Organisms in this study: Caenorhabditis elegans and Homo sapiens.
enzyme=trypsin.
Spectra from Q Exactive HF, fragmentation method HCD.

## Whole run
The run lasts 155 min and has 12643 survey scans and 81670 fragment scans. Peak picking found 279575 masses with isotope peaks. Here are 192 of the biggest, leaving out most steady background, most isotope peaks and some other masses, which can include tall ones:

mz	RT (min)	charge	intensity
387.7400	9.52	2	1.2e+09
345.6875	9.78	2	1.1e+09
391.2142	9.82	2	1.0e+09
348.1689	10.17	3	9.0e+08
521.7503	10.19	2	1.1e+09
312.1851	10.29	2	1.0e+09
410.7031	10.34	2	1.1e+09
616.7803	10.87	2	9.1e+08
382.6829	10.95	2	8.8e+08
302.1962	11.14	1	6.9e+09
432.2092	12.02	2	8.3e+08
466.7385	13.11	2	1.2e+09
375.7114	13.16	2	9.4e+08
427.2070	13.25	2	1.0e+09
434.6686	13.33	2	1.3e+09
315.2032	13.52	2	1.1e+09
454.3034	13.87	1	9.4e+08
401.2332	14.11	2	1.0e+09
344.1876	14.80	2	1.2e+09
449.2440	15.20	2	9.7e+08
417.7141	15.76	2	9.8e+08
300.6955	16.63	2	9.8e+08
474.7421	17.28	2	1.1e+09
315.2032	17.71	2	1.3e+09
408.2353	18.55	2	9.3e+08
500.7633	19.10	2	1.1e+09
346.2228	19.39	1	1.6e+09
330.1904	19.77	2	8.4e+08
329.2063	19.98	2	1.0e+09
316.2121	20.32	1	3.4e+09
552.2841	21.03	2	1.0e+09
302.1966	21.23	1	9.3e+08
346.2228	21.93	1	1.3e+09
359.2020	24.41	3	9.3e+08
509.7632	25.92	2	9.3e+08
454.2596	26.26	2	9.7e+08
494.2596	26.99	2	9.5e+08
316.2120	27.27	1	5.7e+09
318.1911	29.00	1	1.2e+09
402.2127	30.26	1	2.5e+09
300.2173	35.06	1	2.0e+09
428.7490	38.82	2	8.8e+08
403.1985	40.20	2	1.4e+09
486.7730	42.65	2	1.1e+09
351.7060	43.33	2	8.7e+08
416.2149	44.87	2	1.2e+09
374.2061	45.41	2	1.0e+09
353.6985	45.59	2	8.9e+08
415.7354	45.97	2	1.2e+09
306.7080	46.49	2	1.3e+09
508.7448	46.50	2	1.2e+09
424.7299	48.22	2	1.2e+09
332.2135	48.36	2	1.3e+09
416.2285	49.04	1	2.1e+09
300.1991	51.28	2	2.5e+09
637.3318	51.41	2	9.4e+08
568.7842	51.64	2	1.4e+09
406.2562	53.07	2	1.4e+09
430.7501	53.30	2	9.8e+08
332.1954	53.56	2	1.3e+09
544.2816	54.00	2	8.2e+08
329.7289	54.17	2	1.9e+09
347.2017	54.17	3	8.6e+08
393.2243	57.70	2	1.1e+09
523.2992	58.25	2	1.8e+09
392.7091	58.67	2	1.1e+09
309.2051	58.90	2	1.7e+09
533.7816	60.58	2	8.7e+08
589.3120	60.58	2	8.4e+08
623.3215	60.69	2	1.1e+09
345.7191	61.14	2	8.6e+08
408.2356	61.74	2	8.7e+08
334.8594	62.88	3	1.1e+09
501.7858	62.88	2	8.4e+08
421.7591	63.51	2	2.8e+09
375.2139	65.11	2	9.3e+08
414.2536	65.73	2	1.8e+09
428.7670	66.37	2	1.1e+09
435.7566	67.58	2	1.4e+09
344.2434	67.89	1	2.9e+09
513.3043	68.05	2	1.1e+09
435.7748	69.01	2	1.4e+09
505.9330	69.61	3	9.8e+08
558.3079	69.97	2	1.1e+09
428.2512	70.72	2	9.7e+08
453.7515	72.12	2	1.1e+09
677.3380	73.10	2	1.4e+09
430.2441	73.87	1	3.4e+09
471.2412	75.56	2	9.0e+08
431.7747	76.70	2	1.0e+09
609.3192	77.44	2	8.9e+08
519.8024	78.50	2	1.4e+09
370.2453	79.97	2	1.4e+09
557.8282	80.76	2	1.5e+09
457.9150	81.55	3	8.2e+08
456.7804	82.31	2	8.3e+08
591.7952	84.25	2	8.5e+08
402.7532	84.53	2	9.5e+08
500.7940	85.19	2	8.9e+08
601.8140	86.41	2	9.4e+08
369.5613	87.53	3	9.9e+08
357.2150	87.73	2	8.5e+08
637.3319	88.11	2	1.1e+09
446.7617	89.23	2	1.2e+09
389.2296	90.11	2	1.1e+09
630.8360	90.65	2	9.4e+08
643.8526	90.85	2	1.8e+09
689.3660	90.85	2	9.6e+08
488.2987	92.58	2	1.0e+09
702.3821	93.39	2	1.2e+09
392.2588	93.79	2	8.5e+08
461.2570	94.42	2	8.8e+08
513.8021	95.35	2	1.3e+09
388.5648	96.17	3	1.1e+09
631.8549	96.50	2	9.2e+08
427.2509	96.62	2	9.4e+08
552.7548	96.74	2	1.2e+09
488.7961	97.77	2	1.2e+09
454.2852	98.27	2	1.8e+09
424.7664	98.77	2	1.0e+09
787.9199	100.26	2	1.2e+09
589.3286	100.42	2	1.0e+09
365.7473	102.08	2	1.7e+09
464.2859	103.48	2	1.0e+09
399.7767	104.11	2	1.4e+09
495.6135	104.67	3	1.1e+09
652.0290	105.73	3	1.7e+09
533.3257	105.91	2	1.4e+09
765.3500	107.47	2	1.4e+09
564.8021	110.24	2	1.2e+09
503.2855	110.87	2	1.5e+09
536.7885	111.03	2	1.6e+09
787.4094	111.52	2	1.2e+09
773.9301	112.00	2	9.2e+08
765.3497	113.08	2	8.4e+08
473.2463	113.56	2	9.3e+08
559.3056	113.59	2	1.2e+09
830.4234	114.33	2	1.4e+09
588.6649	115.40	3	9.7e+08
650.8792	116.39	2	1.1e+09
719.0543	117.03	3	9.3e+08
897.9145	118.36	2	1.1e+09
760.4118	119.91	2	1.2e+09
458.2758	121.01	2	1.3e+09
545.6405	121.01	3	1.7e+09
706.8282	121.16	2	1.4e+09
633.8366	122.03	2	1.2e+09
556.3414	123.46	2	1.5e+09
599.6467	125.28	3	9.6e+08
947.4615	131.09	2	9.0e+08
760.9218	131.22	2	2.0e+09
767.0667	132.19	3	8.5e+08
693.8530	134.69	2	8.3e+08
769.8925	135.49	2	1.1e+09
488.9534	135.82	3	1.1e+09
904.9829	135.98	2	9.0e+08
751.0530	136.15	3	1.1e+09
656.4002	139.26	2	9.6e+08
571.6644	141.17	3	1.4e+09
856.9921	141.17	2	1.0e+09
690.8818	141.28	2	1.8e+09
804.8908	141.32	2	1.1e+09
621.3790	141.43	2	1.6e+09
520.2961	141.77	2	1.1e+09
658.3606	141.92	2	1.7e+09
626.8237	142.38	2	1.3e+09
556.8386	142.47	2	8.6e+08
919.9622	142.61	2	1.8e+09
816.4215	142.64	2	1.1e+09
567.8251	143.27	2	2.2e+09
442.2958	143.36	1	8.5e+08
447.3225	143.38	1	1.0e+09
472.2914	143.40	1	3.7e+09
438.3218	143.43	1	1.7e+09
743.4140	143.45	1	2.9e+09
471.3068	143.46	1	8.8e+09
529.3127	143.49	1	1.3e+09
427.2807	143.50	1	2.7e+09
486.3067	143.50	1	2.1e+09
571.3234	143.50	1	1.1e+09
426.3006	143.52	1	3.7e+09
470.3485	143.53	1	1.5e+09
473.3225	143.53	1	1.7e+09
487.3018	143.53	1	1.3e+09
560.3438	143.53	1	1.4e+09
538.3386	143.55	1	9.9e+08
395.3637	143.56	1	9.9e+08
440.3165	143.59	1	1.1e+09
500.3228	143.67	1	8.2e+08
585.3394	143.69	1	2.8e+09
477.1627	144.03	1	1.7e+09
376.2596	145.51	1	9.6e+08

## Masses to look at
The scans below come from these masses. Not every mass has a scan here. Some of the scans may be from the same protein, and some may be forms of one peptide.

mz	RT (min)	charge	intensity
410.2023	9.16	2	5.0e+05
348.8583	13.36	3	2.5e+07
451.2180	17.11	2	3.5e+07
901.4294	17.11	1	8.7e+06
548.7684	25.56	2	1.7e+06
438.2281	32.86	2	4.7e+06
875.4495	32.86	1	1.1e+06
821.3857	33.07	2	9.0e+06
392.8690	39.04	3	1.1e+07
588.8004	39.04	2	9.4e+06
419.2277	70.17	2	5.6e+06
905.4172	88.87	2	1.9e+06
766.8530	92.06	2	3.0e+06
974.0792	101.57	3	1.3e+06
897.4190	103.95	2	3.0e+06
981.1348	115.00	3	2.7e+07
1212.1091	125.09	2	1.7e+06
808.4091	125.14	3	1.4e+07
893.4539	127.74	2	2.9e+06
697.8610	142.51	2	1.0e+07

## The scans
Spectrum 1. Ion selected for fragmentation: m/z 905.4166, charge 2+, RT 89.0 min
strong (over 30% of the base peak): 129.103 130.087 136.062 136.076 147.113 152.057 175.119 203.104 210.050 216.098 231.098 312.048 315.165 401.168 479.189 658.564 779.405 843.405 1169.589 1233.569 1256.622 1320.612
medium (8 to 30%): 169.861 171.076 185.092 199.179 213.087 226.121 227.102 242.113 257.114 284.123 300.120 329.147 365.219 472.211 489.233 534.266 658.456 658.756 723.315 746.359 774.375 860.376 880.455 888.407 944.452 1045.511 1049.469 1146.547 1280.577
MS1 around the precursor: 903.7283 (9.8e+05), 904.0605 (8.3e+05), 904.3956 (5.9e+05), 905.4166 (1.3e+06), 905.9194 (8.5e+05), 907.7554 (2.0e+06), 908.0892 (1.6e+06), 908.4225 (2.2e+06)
Assigned peaks: [(147.113, "y1+"), (365.219, "y3+"), (746.359, "y6+"), (843.405, "y7+"), (944.452, "y8+"), (1045.511, "y9+"), (1146.547, "y10+"), (1233.569, "y11+"), (1320.612, "y12+"), (231.098, "b2+"), (129.103, "y1-H2O+"), (130.087, "y1-NH3+"), (779.405, "y7-CH4SO+"), (880.455, "y8-CH4SO+"), (1169.589, "y11-CH4SO+"), (1256.622, "y12-CH4SO+"), (213.087, "b2-H2O+"), (300.120, "b3-H2O+"), (401.168, "b4-H2O+"), (472.211, "b5-H2O+"), (1280.577, "b13-H2O+"), (203.104, "a2+")]
Peptide: TESTASSTTTPSFM[Oxidation]FAK
Estimated confidence: very high

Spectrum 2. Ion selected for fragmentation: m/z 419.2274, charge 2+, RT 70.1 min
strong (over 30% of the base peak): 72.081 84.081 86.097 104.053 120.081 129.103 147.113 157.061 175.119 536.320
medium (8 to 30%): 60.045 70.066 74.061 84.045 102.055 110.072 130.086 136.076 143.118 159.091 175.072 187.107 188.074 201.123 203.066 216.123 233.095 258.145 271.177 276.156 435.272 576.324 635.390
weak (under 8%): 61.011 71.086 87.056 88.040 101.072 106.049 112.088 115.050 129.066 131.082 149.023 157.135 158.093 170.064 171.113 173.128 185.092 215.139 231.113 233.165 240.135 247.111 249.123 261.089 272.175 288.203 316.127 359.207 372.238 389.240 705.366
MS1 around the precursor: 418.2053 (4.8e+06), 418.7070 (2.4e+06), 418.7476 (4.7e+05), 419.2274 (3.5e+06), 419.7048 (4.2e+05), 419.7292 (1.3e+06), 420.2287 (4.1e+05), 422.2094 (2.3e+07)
Assigned peaks: [(175.119, "y1+"), (288.203, "y2+"), (435.272, "y3+"), (536.320, "y4+"), (635.390, "y5+"), (203.066, "b2+"), (158.093, "y1-NH3+"), (271.177, "y2-NH3+"), (60.045, "a1+"), (175.072, "a2+"), (72.081, "immonium V"), (74.061, "immonium T"), (86.097, "immonium L/I"), (88.040, "immonium D"), (112.088, "immonium R-NH3"), (120.081, "immonium F")]
Peptide: SDVTFLR
Estimated confidence: very high

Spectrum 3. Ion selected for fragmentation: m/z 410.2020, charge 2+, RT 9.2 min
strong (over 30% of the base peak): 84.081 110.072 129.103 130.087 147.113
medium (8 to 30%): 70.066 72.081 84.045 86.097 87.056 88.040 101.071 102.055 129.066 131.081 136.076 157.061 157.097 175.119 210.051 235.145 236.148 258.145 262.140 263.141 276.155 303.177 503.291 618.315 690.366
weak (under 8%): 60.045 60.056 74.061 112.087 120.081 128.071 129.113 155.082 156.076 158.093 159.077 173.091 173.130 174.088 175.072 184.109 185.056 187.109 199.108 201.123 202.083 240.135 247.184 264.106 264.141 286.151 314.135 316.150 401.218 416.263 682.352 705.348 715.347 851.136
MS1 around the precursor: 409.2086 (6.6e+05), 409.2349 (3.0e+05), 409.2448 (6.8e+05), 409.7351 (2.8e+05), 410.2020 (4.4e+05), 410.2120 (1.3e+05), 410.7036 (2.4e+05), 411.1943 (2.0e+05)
Assigned peaks: [(175.119, "y1+"), (303.177, "y2+"), (416.263, "y3+"), (503.291, "y4+"), (618.315, "y5+"), (705.348, "y6+"), (202.083, "b2+"), (158.093, "y1-NH3+"), (286.151, "y2-NH3+"), (185.056, "b2-NH3+"), (87.056, "a1+"), (174.088, "a2+"), (60.045, "immonium S"), (84.045, "immonium Q-NH3"), (86.097, "immonium L/I"), (88.040, "immonium D"), (101.071, "immonium Q"), (112.087, "immonium R-NH3"), (129.113, "immonium R")]
Peptide: NSDSIQR
Estimated confidence: high

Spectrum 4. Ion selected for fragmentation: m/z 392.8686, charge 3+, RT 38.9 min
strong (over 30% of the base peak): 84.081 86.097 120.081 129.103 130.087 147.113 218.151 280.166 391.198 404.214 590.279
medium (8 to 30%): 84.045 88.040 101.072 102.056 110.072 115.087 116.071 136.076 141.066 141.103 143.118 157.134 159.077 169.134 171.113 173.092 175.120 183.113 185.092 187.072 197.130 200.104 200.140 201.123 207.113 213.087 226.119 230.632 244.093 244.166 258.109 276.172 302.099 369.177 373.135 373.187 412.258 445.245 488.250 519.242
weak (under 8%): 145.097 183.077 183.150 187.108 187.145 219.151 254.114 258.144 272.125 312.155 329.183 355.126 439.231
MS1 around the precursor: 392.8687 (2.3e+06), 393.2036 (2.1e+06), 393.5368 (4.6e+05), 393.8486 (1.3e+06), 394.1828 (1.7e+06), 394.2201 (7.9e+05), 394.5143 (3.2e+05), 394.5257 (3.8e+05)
Assigned peaks: [(147.113, "y1+"), (218.151, "y2+"), (404.214, "y4+"), (519.242, "y5+"), (590.279, "y6+"), (276.172, "b2+"), (391.198, "b3+"), (488.250, "b4+"), (129.103, "y1-H2O+"), (130.087, "y1-NH3+"), (200.140, "y2-H2O+"), (201.123, "y2-NH3+"), (329.183, "y3-H2O+"), (373.187, "b3-H2O+"), (244.093, "int ADG"), (258.109, "int GEA"), (302.099, "int DGE"), (312.155, "int DPV"), (373.135, "int ADGE"), (84.045, "immonium E-H2O"), (84.081, "immonium K-NH3"), (88.040, "immonium D"), (102.056, "immonium E"), (120.081, "immonium F"), (219.151, "y2+ isotope")]
Peptide: FKDPVADGEAK
Estimated confidence: very high

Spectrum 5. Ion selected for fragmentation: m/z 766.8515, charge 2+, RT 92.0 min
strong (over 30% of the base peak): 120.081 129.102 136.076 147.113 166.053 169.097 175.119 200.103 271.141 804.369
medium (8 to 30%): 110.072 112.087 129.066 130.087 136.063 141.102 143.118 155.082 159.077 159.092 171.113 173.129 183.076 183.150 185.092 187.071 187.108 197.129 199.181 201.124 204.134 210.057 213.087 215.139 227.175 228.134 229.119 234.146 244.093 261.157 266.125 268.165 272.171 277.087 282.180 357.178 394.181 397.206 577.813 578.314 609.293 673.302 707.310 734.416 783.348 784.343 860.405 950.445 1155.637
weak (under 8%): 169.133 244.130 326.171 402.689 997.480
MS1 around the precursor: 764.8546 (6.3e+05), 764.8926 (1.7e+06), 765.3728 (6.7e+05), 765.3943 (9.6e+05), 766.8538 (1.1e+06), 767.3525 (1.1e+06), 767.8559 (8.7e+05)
Assigned peaks: [(166.053, "y1+"), (673.302, "y5+"), (200.103, "b2+"), (271.141, "b3+"), (860.405, "b7+"), (997.480, "b8+"), (277.087, "y2-H2O+"), (783.348, "y6-H2O+"), (183.076, "b2-NH3+"), (394.181, "int QQH"), (110.072, "immonium H"), (120.081, "immonium F"), (159.092, "immonium W")]
Peptide: AQAFWQQHQLEM[Oxidation]
Estimated confidence: very low

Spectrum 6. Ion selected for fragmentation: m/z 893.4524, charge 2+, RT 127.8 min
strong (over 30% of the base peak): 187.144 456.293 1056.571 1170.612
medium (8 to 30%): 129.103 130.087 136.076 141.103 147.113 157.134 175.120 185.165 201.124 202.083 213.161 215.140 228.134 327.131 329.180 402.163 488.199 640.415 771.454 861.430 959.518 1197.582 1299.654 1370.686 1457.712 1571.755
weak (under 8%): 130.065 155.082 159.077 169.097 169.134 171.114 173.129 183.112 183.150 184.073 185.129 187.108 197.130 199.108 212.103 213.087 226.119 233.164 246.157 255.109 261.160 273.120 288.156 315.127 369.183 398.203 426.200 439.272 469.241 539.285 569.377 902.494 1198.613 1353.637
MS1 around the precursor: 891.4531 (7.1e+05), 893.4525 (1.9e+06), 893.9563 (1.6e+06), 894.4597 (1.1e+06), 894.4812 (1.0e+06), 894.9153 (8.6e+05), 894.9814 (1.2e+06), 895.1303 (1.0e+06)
Assigned peaks: [(175.120, "y1+"), (246.157, "y2+"), (456.293, "y4+"), (569.377, "y5+"), (640.415, "y6+"), (771.454, "y7+"), (902.494, "y8+"), (959.518, "y9+"), (1056.571, "y10+"), (1170.612, "y11+"), (1299.654, "y12+"), (1370.686, "y13+"), (1457.712, "y14+"), (1571.755, "y15+"), (215.140, "b2+"), (329.180, "b3+"), (197.130, "b2-H2O+"), (398.203, "b4-H2O+"), (469.241, "b5-H2O+"), (187.144, "a2+"), (155.082, "int PG"), (157.134, "int AI-CO"), (159.077, "int SA"), (184.073, "int NS-H2O"), (185.129, "int AI"), (202.083, "int NS"), (212.103, "int NP"), (228.134, "int IN"), (255.109, "int NSA-H2O"), (273.120, "int NSA"), (315.127, "int AEN"), (402.163, "int NSAE"), (488.199, "int PGMMA")]
Peptide: TINSAENPGMMAIPLAR
Estimated confidence: very high

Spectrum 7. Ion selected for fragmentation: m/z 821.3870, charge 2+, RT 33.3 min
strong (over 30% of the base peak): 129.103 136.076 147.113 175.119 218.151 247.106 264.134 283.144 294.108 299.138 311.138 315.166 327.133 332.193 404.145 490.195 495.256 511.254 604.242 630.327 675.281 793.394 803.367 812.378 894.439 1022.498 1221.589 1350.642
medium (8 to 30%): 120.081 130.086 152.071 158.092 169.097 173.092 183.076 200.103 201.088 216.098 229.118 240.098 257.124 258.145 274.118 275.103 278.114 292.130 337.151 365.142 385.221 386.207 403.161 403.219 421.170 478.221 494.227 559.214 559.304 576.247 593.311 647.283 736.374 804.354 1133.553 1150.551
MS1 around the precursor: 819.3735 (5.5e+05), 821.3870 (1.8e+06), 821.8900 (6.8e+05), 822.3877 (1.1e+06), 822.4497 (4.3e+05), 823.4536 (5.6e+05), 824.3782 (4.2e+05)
Assigned peaks: [(175.119, "y1+"), (559.304, "y4+"), (630.327, "y5+"), (793.394, "y6+"), (894.439, "y7+"), (1022.498, "y8+"), (1150.551, "y9+"), (1221.589, "y10+"), (1350.642, "y11+"), (292.130, "b2+"), (421.170, "b3+"), (158.092, "y1-NH3+"), (1133.553, "y9-NH3+"), (274.118, "b2-H2O+"), (275.103, "b2-NH3+"), (403.161, "b3-H2O+"), (404.145, "b3-NH3+"), (264.134, "a2+"), (812.378, "precursor-H2O++"), (136.076, "immonium Y")]
Peptide: QYEAQQTYAQQQR
Estimated confidence: very high

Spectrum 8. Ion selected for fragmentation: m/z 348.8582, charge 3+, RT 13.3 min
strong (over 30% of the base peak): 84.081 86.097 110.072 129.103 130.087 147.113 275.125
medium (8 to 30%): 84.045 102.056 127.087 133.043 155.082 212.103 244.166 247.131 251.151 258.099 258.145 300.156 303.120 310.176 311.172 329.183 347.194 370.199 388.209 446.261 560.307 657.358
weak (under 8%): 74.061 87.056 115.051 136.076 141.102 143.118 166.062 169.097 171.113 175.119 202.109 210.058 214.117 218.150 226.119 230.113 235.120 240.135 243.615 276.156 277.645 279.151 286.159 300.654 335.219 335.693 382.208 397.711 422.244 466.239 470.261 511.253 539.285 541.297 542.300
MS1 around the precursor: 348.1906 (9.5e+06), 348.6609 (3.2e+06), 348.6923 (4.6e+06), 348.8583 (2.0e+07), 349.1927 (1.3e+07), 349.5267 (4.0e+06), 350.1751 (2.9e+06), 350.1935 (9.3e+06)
Assigned peaks: [(147.113, "y1+"), (74.061, "y1++"), (276.156, "y2+"), (347.194, "y3+"), (446.261, "y4+"), (129.103, "y1-H2O+"), (130.087, "y1-NH3+"), (258.145, "y2-H2O+"), (329.183, "y3-H2O+"), (300.156, "int VAE"), (84.045, "immonium E-H2O"), (84.081, "immonium K-NH3"), (86.097, "immonium L/I"), (87.056, "immonium N"), (102.056, "immonium E")]
Peptide: [Acetyl]-NEISLVAEK
Estimated confidence: high

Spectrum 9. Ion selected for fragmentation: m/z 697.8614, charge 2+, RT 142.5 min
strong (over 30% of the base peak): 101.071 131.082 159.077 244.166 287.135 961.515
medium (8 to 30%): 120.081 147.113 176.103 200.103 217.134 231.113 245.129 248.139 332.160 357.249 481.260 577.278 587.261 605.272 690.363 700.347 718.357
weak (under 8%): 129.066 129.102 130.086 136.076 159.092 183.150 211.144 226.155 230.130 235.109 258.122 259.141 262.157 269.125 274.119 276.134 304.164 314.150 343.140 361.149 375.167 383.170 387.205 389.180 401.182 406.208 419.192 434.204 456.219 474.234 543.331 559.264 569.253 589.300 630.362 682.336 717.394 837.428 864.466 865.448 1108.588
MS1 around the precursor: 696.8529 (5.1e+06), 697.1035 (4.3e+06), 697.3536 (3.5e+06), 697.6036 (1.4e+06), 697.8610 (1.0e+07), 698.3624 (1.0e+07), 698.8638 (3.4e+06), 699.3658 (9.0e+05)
Assigned peaks: [(147.113, "y1+"), (244.166, "y2+"), (357.249, "y3+"), (543.331, "y4+"), (630.362, "y5+"), (717.394, "y6+"), (864.466, "y7+"), (961.515, "y8+"), (481.260, "y8++"), (1108.588, "y9+"), (159.077, "b2+"), (287.135, "b3+"), (434.204, "b4+"), (129.102, "y1-H2O+"), (130.086, "y1-NH3+"), (226.155, "y2-H2O+"), (269.125, "b3-H2O+"), (131.082, "a2+"), (259.141, "a3+"), (406.208, "a4+"), (183.150, "int LP-CO"), (200.103, "int AQ"), (211.144, "int LP"), (217.134, "int FP-CO"), (235.109, "int FS"), (245.129, "int FP"), (248.139, "int QF-CO"), (274.119, "int SW"), (276.134, "int QF"), (314.150, "int PFS-H2O"), (332.160, "int PFS"), (343.140, "int SSW-H2O"), (361.149, "int SSW"), (387.205, "int SWL"), (419.192, "int PFSS"), (474.234, "int SSWL"), (605.272, "int PFSSW"), (718.357, "int PFSSWL"), (101.071, "immonium Q"), (120.081, "immonium F"), (159.092, "immonium W")]
Peptide: SAQFPFSSWLPK
Estimated confidence: very high

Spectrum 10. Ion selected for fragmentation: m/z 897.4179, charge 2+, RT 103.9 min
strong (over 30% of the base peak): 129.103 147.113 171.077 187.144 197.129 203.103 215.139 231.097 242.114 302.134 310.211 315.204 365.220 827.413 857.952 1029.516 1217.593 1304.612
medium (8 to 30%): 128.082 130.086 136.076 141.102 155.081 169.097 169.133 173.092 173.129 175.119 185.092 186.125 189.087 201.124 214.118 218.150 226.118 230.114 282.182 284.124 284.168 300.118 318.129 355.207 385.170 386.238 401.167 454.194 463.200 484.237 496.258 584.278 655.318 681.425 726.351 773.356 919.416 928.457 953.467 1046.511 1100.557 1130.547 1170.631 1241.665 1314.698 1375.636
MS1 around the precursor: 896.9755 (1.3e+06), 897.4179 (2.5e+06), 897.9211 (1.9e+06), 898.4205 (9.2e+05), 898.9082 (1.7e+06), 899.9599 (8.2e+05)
Relative to scan 1, the neutral mass is about 16.00 Da lighter. Recurring here: that scan's b2+, y1+ and y3+. Moved by the same mass: scan 1's y7+ to 827.413, y8+ to 928.457, y9+ to 1029.516, y10+ to 1130.547, y11+ to 1217.593.
Assigned peaks: [(147.113, "y1+"), (218.150, "y2+"), (365.220, "y3+"), (496.258, "y4+"), (827.413, "y7+"), (928.457, "y8+"), (1029.516, "y9+"), (1130.547, "y10+"), (1217.593, "y11+"), (1304.612, "y12+"), (1375.636, "y13+"), (231.097, "b2+"), (318.129, "b3+"), (129.103, "y1-H2O+"), (130.086, "y1-NH3+"), (201.124, "y2-NH3+"), (773.356, "y15-H2O++"), (300.118, "b3-H2O+"), (401.167, "b4-H2O+"), (203.103, "a2+"), (463.200, "int PSFM")]
Peptide: TESTASSTTTPSFMFAK
Estimated confidence: very high

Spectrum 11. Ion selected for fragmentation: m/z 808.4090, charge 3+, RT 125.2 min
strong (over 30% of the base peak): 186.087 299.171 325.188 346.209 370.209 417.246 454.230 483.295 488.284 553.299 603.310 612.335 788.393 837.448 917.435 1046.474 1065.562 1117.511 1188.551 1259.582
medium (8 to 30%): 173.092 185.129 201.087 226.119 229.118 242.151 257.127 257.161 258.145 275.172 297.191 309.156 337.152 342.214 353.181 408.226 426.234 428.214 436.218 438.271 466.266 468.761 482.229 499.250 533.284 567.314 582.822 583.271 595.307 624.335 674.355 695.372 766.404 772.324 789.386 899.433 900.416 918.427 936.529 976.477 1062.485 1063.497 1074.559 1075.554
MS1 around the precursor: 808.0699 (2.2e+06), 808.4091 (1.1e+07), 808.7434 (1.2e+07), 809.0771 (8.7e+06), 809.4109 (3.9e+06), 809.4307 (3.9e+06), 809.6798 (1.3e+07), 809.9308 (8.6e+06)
Assigned peaks: [(275.172, "y2+"), (346.209, "y3+"), (417.246, "y4+"), (488.284, "y5+"), (603.310, "y6+"), (674.355, "y7+"), (788.393, "y8+"), (917.435, "y9+"), (1046.474, "y10+"), (1117.511, "y11+"), (1188.551, "y12+"), (1259.582, "y13+"), (185.129, "b2+"), (299.171, "b3+"), (370.209, "b4+"), (483.295, "b5+"), (612.335, "b6+"), (766.404, "b8+"), (837.448, "b9+"), (1065.562, "b11+"), (257.161, "y2-H2O+"), (258.145, "y2-NH3+"), (899.433, "y9-H2O+"), (900.416, "y9-NH3+"), (353.181, "b4-NH3+"), (466.266, "b5-NH3+"), (595.307, "b6-NH3+"), (342.214, "a4+"), (173.092, "int AE-CO"), (186.087, "int AN"), (201.087, "int AE"), (226.119, "int PGA"), (229.118, "int VE"), (242.151, "int VAA"), (257.127, "int ANA"), (325.188, "int PGAV"), (428.214, "int NALE"), (454.230, "int PGAVE"), (553.299, "int PGAVEV")]
Peptide: LANALEPGAVEVAAAEENADAAAQK
Estimated confidence: very high

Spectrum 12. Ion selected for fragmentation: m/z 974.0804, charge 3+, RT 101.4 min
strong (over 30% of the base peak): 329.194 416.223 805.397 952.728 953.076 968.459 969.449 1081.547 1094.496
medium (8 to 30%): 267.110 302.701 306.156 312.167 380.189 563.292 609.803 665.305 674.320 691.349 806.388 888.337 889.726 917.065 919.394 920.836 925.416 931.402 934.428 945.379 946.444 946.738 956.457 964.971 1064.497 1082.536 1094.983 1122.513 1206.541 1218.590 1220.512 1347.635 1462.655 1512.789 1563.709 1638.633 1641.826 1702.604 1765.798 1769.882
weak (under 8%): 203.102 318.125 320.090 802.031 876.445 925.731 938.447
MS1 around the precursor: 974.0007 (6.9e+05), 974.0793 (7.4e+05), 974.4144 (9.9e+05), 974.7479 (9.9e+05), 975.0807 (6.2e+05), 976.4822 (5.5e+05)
Assigned peaks: [(329.194, "y3+"), (416.223, "y4+"), (563.292, "y5+"), (691.349, "y6+"), (805.397, "y7+"), (968.459, "y8+"), (1081.547, "y9+"), (1218.590, "y10+"), (609.803, "y10++"), (1347.635, "y11+"), (674.320, "y11++"), (1462.655, "y12+"), (1563.709, "y13+"), (1765.798, "y15+"), (1094.496, "y19++"), (1206.541, "y21++"), (1702.604, "b15+"), (312.167, "y3-NH3+"), (1064.497, "y9-NH3+"), (925.416, "y16-NH3++"), (203.102, "int TT"), (267.110, "int EH"), (318.125, "int TTD"), (320.090, "int M[Oxidation]GD"), (380.189, "int EHL")]
Peptide: [Acetyl]-M[Oxidation]M[Oxidation]GDSHSSFTTTTDEHLYNQFSPGR
Estimated confidence: very high

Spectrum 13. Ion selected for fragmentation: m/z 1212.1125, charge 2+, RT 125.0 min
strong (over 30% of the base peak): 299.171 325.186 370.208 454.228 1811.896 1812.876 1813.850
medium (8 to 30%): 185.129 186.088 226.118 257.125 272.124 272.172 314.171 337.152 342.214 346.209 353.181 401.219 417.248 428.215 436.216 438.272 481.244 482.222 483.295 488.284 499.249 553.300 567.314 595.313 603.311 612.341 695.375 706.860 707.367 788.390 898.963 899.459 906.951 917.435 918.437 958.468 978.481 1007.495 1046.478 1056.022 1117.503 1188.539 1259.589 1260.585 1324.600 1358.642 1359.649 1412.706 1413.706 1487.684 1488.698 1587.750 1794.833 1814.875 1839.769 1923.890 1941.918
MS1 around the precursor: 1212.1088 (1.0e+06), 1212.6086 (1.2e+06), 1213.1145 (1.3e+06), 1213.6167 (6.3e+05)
Same neutral mass as scan 11, in a different charge state and at about the same time. Shared peaks include that scan's y5+, y6+, y8+, y9+, y10+, y11+, y12+ and y13+.
Assigned peaks: [(346.209, "y3+"), (417.248, "y4+"), (488.284, "y5+"), (603.311, "y6+"), (788.390, "y8+"), (917.435, "y9+"), (1046.478, "y10+"), (1117.503, "y11+"), (1188.539, "y12+"), (1259.589, "y13+"), (1358.642, "y14+"), (1487.684, "y15+"), (1811.896, "y19+"), (185.129, "b2+"), (299.171, "b3+"), (370.208, "b4+"), (483.295, "b5+"), (612.341, "b6+"), (1794.833, "y19-NH3+"), (1923.890, "y20-NH3+"), (353.181, "b4-NH3+"), (595.313, "b6-NH3+"), (342.214, "a4+"), (226.118, "int PGA"), (257.125, "int ANA"), (272.124, "int AAE"), (314.171, "int ALE"), (325.186, "int PGAV"), (428.215, "int NALE"), (454.228, "int PGAVE"), (553.300, "int PGAVEV"), (918.437, "y9+ isotope"), (1359.649, "y14+ isotope")]
Peptide: LANALEPGAVEVAAAEENADAAAQK
Estimated confidence: very high

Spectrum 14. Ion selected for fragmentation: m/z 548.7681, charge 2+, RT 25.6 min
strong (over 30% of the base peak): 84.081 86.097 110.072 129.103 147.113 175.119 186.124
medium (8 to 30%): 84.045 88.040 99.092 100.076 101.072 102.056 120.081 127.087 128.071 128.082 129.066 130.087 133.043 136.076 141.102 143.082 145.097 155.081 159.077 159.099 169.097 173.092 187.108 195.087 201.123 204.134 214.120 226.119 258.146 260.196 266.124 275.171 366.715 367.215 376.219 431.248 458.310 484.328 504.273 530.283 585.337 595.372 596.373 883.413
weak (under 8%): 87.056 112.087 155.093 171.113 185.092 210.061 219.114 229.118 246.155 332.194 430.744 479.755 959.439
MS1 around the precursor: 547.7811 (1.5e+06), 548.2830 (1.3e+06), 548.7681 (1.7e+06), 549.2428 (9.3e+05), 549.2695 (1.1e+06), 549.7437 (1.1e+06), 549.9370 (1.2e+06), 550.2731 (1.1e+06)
Assigned peaks: [(147.113, "y1+"), (204.134, "y2+"), (275.171, "y3+"), (376.219, "y4+"), (504.273, "y6+"), (883.413, "y9+"), (214.120, "b2+"), (129.103, "y1-H2O+"), (130.087, "y1-NH3+"), (187.108, "y2-NH3+"), (258.146, "y3-NH3+"), (87.056, "a1+"), (186.124, "a2+"), (84.045, "immonium E-H2O"), (84.081, "immonium K-NH3"), (102.056, "immonium E"), (136.076, "immonium Y")]
Peptide: NVEYSGATAGK
Estimated confidence: very high

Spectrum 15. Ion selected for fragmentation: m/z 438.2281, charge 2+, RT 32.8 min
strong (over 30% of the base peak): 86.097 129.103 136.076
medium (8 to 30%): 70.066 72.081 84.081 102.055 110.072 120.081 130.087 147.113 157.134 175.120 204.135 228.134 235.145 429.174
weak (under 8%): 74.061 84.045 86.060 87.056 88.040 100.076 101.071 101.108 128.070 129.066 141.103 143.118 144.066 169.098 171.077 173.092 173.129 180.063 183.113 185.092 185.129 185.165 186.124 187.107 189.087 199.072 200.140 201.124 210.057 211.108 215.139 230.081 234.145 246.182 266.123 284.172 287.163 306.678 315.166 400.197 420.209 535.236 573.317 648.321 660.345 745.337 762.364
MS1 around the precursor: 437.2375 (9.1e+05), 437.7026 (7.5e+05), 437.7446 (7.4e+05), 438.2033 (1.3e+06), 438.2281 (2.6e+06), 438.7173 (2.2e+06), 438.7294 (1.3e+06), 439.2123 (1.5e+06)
Assigned peaks: [(147.113, "y1+"), (204.135, "y2+"), (420.209, "y4+"), (535.236, "y5+"), (648.321, "y6+"), (762.364, "y7+"), (228.134, "b2+"), (129.103, "y1-H2O+"), (130.087, "y1-NH3+"), (186.124, "y2-H2O+"), (187.107, "y2-NH3+"), (315.166, "y3-H2O+"), (745.337, "y7-NH3+"), (211.108, "b2-NH3+"), (200.140, "a2+"), (84.045, "immonium E-H2O"), (84.081, "immonium K-NH3"), (86.097, "immonium L/I"), (87.056, "immonium N"), (88.040, "immonium D"), (101.108, "immonium K"), (102.055, "immonium E")]
Peptide: INLDSEGK
Estimated confidence: very high

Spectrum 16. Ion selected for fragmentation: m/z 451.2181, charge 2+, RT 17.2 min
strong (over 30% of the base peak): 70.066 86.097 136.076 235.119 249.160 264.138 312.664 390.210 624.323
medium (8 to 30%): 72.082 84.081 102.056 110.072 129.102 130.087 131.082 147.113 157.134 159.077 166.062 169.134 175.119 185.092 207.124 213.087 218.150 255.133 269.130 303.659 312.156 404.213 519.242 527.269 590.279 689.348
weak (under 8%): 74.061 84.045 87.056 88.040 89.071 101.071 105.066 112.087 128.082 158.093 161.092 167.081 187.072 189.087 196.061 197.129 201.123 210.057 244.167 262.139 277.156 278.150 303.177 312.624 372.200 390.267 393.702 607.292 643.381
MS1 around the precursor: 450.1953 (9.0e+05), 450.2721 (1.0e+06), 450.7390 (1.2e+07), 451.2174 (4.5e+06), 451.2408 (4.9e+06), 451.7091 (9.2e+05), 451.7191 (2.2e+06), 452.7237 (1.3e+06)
Relative to scan 4, the neutral mass is about 275.16 Da lighter. The peaks in common include scan 4's y1+, y2+, y4+, y5+ and y6+. Moved by the same mass: that scan's b4+ to 213.087 (b2+ here).
Assigned peaks: [(147.113, "y1+"), (218.150, "y2+"), (404.213, "y4+"), (519.242, "y5+"), (590.279, "y6+"), (689.348, "y7+"), (393.702, "y8++"), (213.087, "b2+"), (312.156, "b3+"), (129.102, "y1-H2O+"), (130.087, "y1-NH3+"), (201.123, "y2-NH3+"), (88.040, "a1+"), (185.092, "a2+"), (70.066, "immonium P"), (72.082, "immonium V"), (84.045, "immonium E-H2O"), (84.081, "immonium K-NH3"), (102.056, "immonium E")]
Peptide: DPVADGEAK
Estimated confidence: very high

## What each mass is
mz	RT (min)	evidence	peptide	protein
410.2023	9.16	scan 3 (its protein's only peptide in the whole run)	NSDSIQR	dnj-27 (rests on one peptide)
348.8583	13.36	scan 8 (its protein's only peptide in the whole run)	[Acetyl]-NEISLVAEK	Tumor protein p53-inducible protein 11 (Q9N4P4) (rests on one peptide)
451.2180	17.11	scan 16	DPVADGEAK	vha-13
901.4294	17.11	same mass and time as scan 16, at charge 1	DPVADGEAK	vha-13
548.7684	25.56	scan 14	NVEYSGATAGK	Endoplasmic reticulum lectin 1 (Q9NF22)
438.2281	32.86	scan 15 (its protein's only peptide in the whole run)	INLDSEGK	stc-1 (rests on one peptide)
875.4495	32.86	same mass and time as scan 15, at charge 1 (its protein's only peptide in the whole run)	INLDSEGK	stc-1 (rests on one peptide)
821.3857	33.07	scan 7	QYEAQQTYAQQQR	C51G7.4
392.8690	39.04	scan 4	FKDPVADGEAK	vha-13
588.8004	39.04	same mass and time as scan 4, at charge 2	FKDPVADGEAK	vha-13
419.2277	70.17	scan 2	SDVTFLR	npp-22
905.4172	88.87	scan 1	TESTASSTTTPSFM[Oxidation]FAK	npp-9
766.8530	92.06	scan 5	AQAFWQQHQLEM[Oxidation] (only a guess)	C51G7.4, if the peptide is right
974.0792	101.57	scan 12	[Acetyl]-M[Oxidation]M[Oxidation]GDSHSSFTTTTDEHLYNQFSPGR	npp-22
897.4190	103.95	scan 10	TESTASSTTTPSFMFAK	npp-9
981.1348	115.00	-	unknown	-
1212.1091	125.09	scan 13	LANALEPGAVEVAAAEENADAAAQK	chdp-1
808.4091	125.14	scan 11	LANALEPGAVEVAAAEENADAAAQK	chdp-1
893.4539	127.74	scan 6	TINSAENPGMMAIPLAR	C51G7.4
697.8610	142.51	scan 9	SAQFPFSSWLPK	nduo-5

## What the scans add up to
- Scans 2 and 12: 2 peptides of Nucleoporin ndc-1 (npp-22, Q8I4N3). These scans cover residues 1-25 and 539-545 of its 588 residues.
- Scans 4 and 16: 2 peptides of V-type proton ATPase catalytic subunit A (vha-13, Q9XW92). These scans cover residues 575-585 of its 606 residues.
- Scans 6 and 7: 2 peptides of Uncharacterized protein C51G7.4 (C51G7.4, Q9N5W1). These scans cover residues 139-155 and 274-286 of its 579 residues. Scan 5 may belong here too.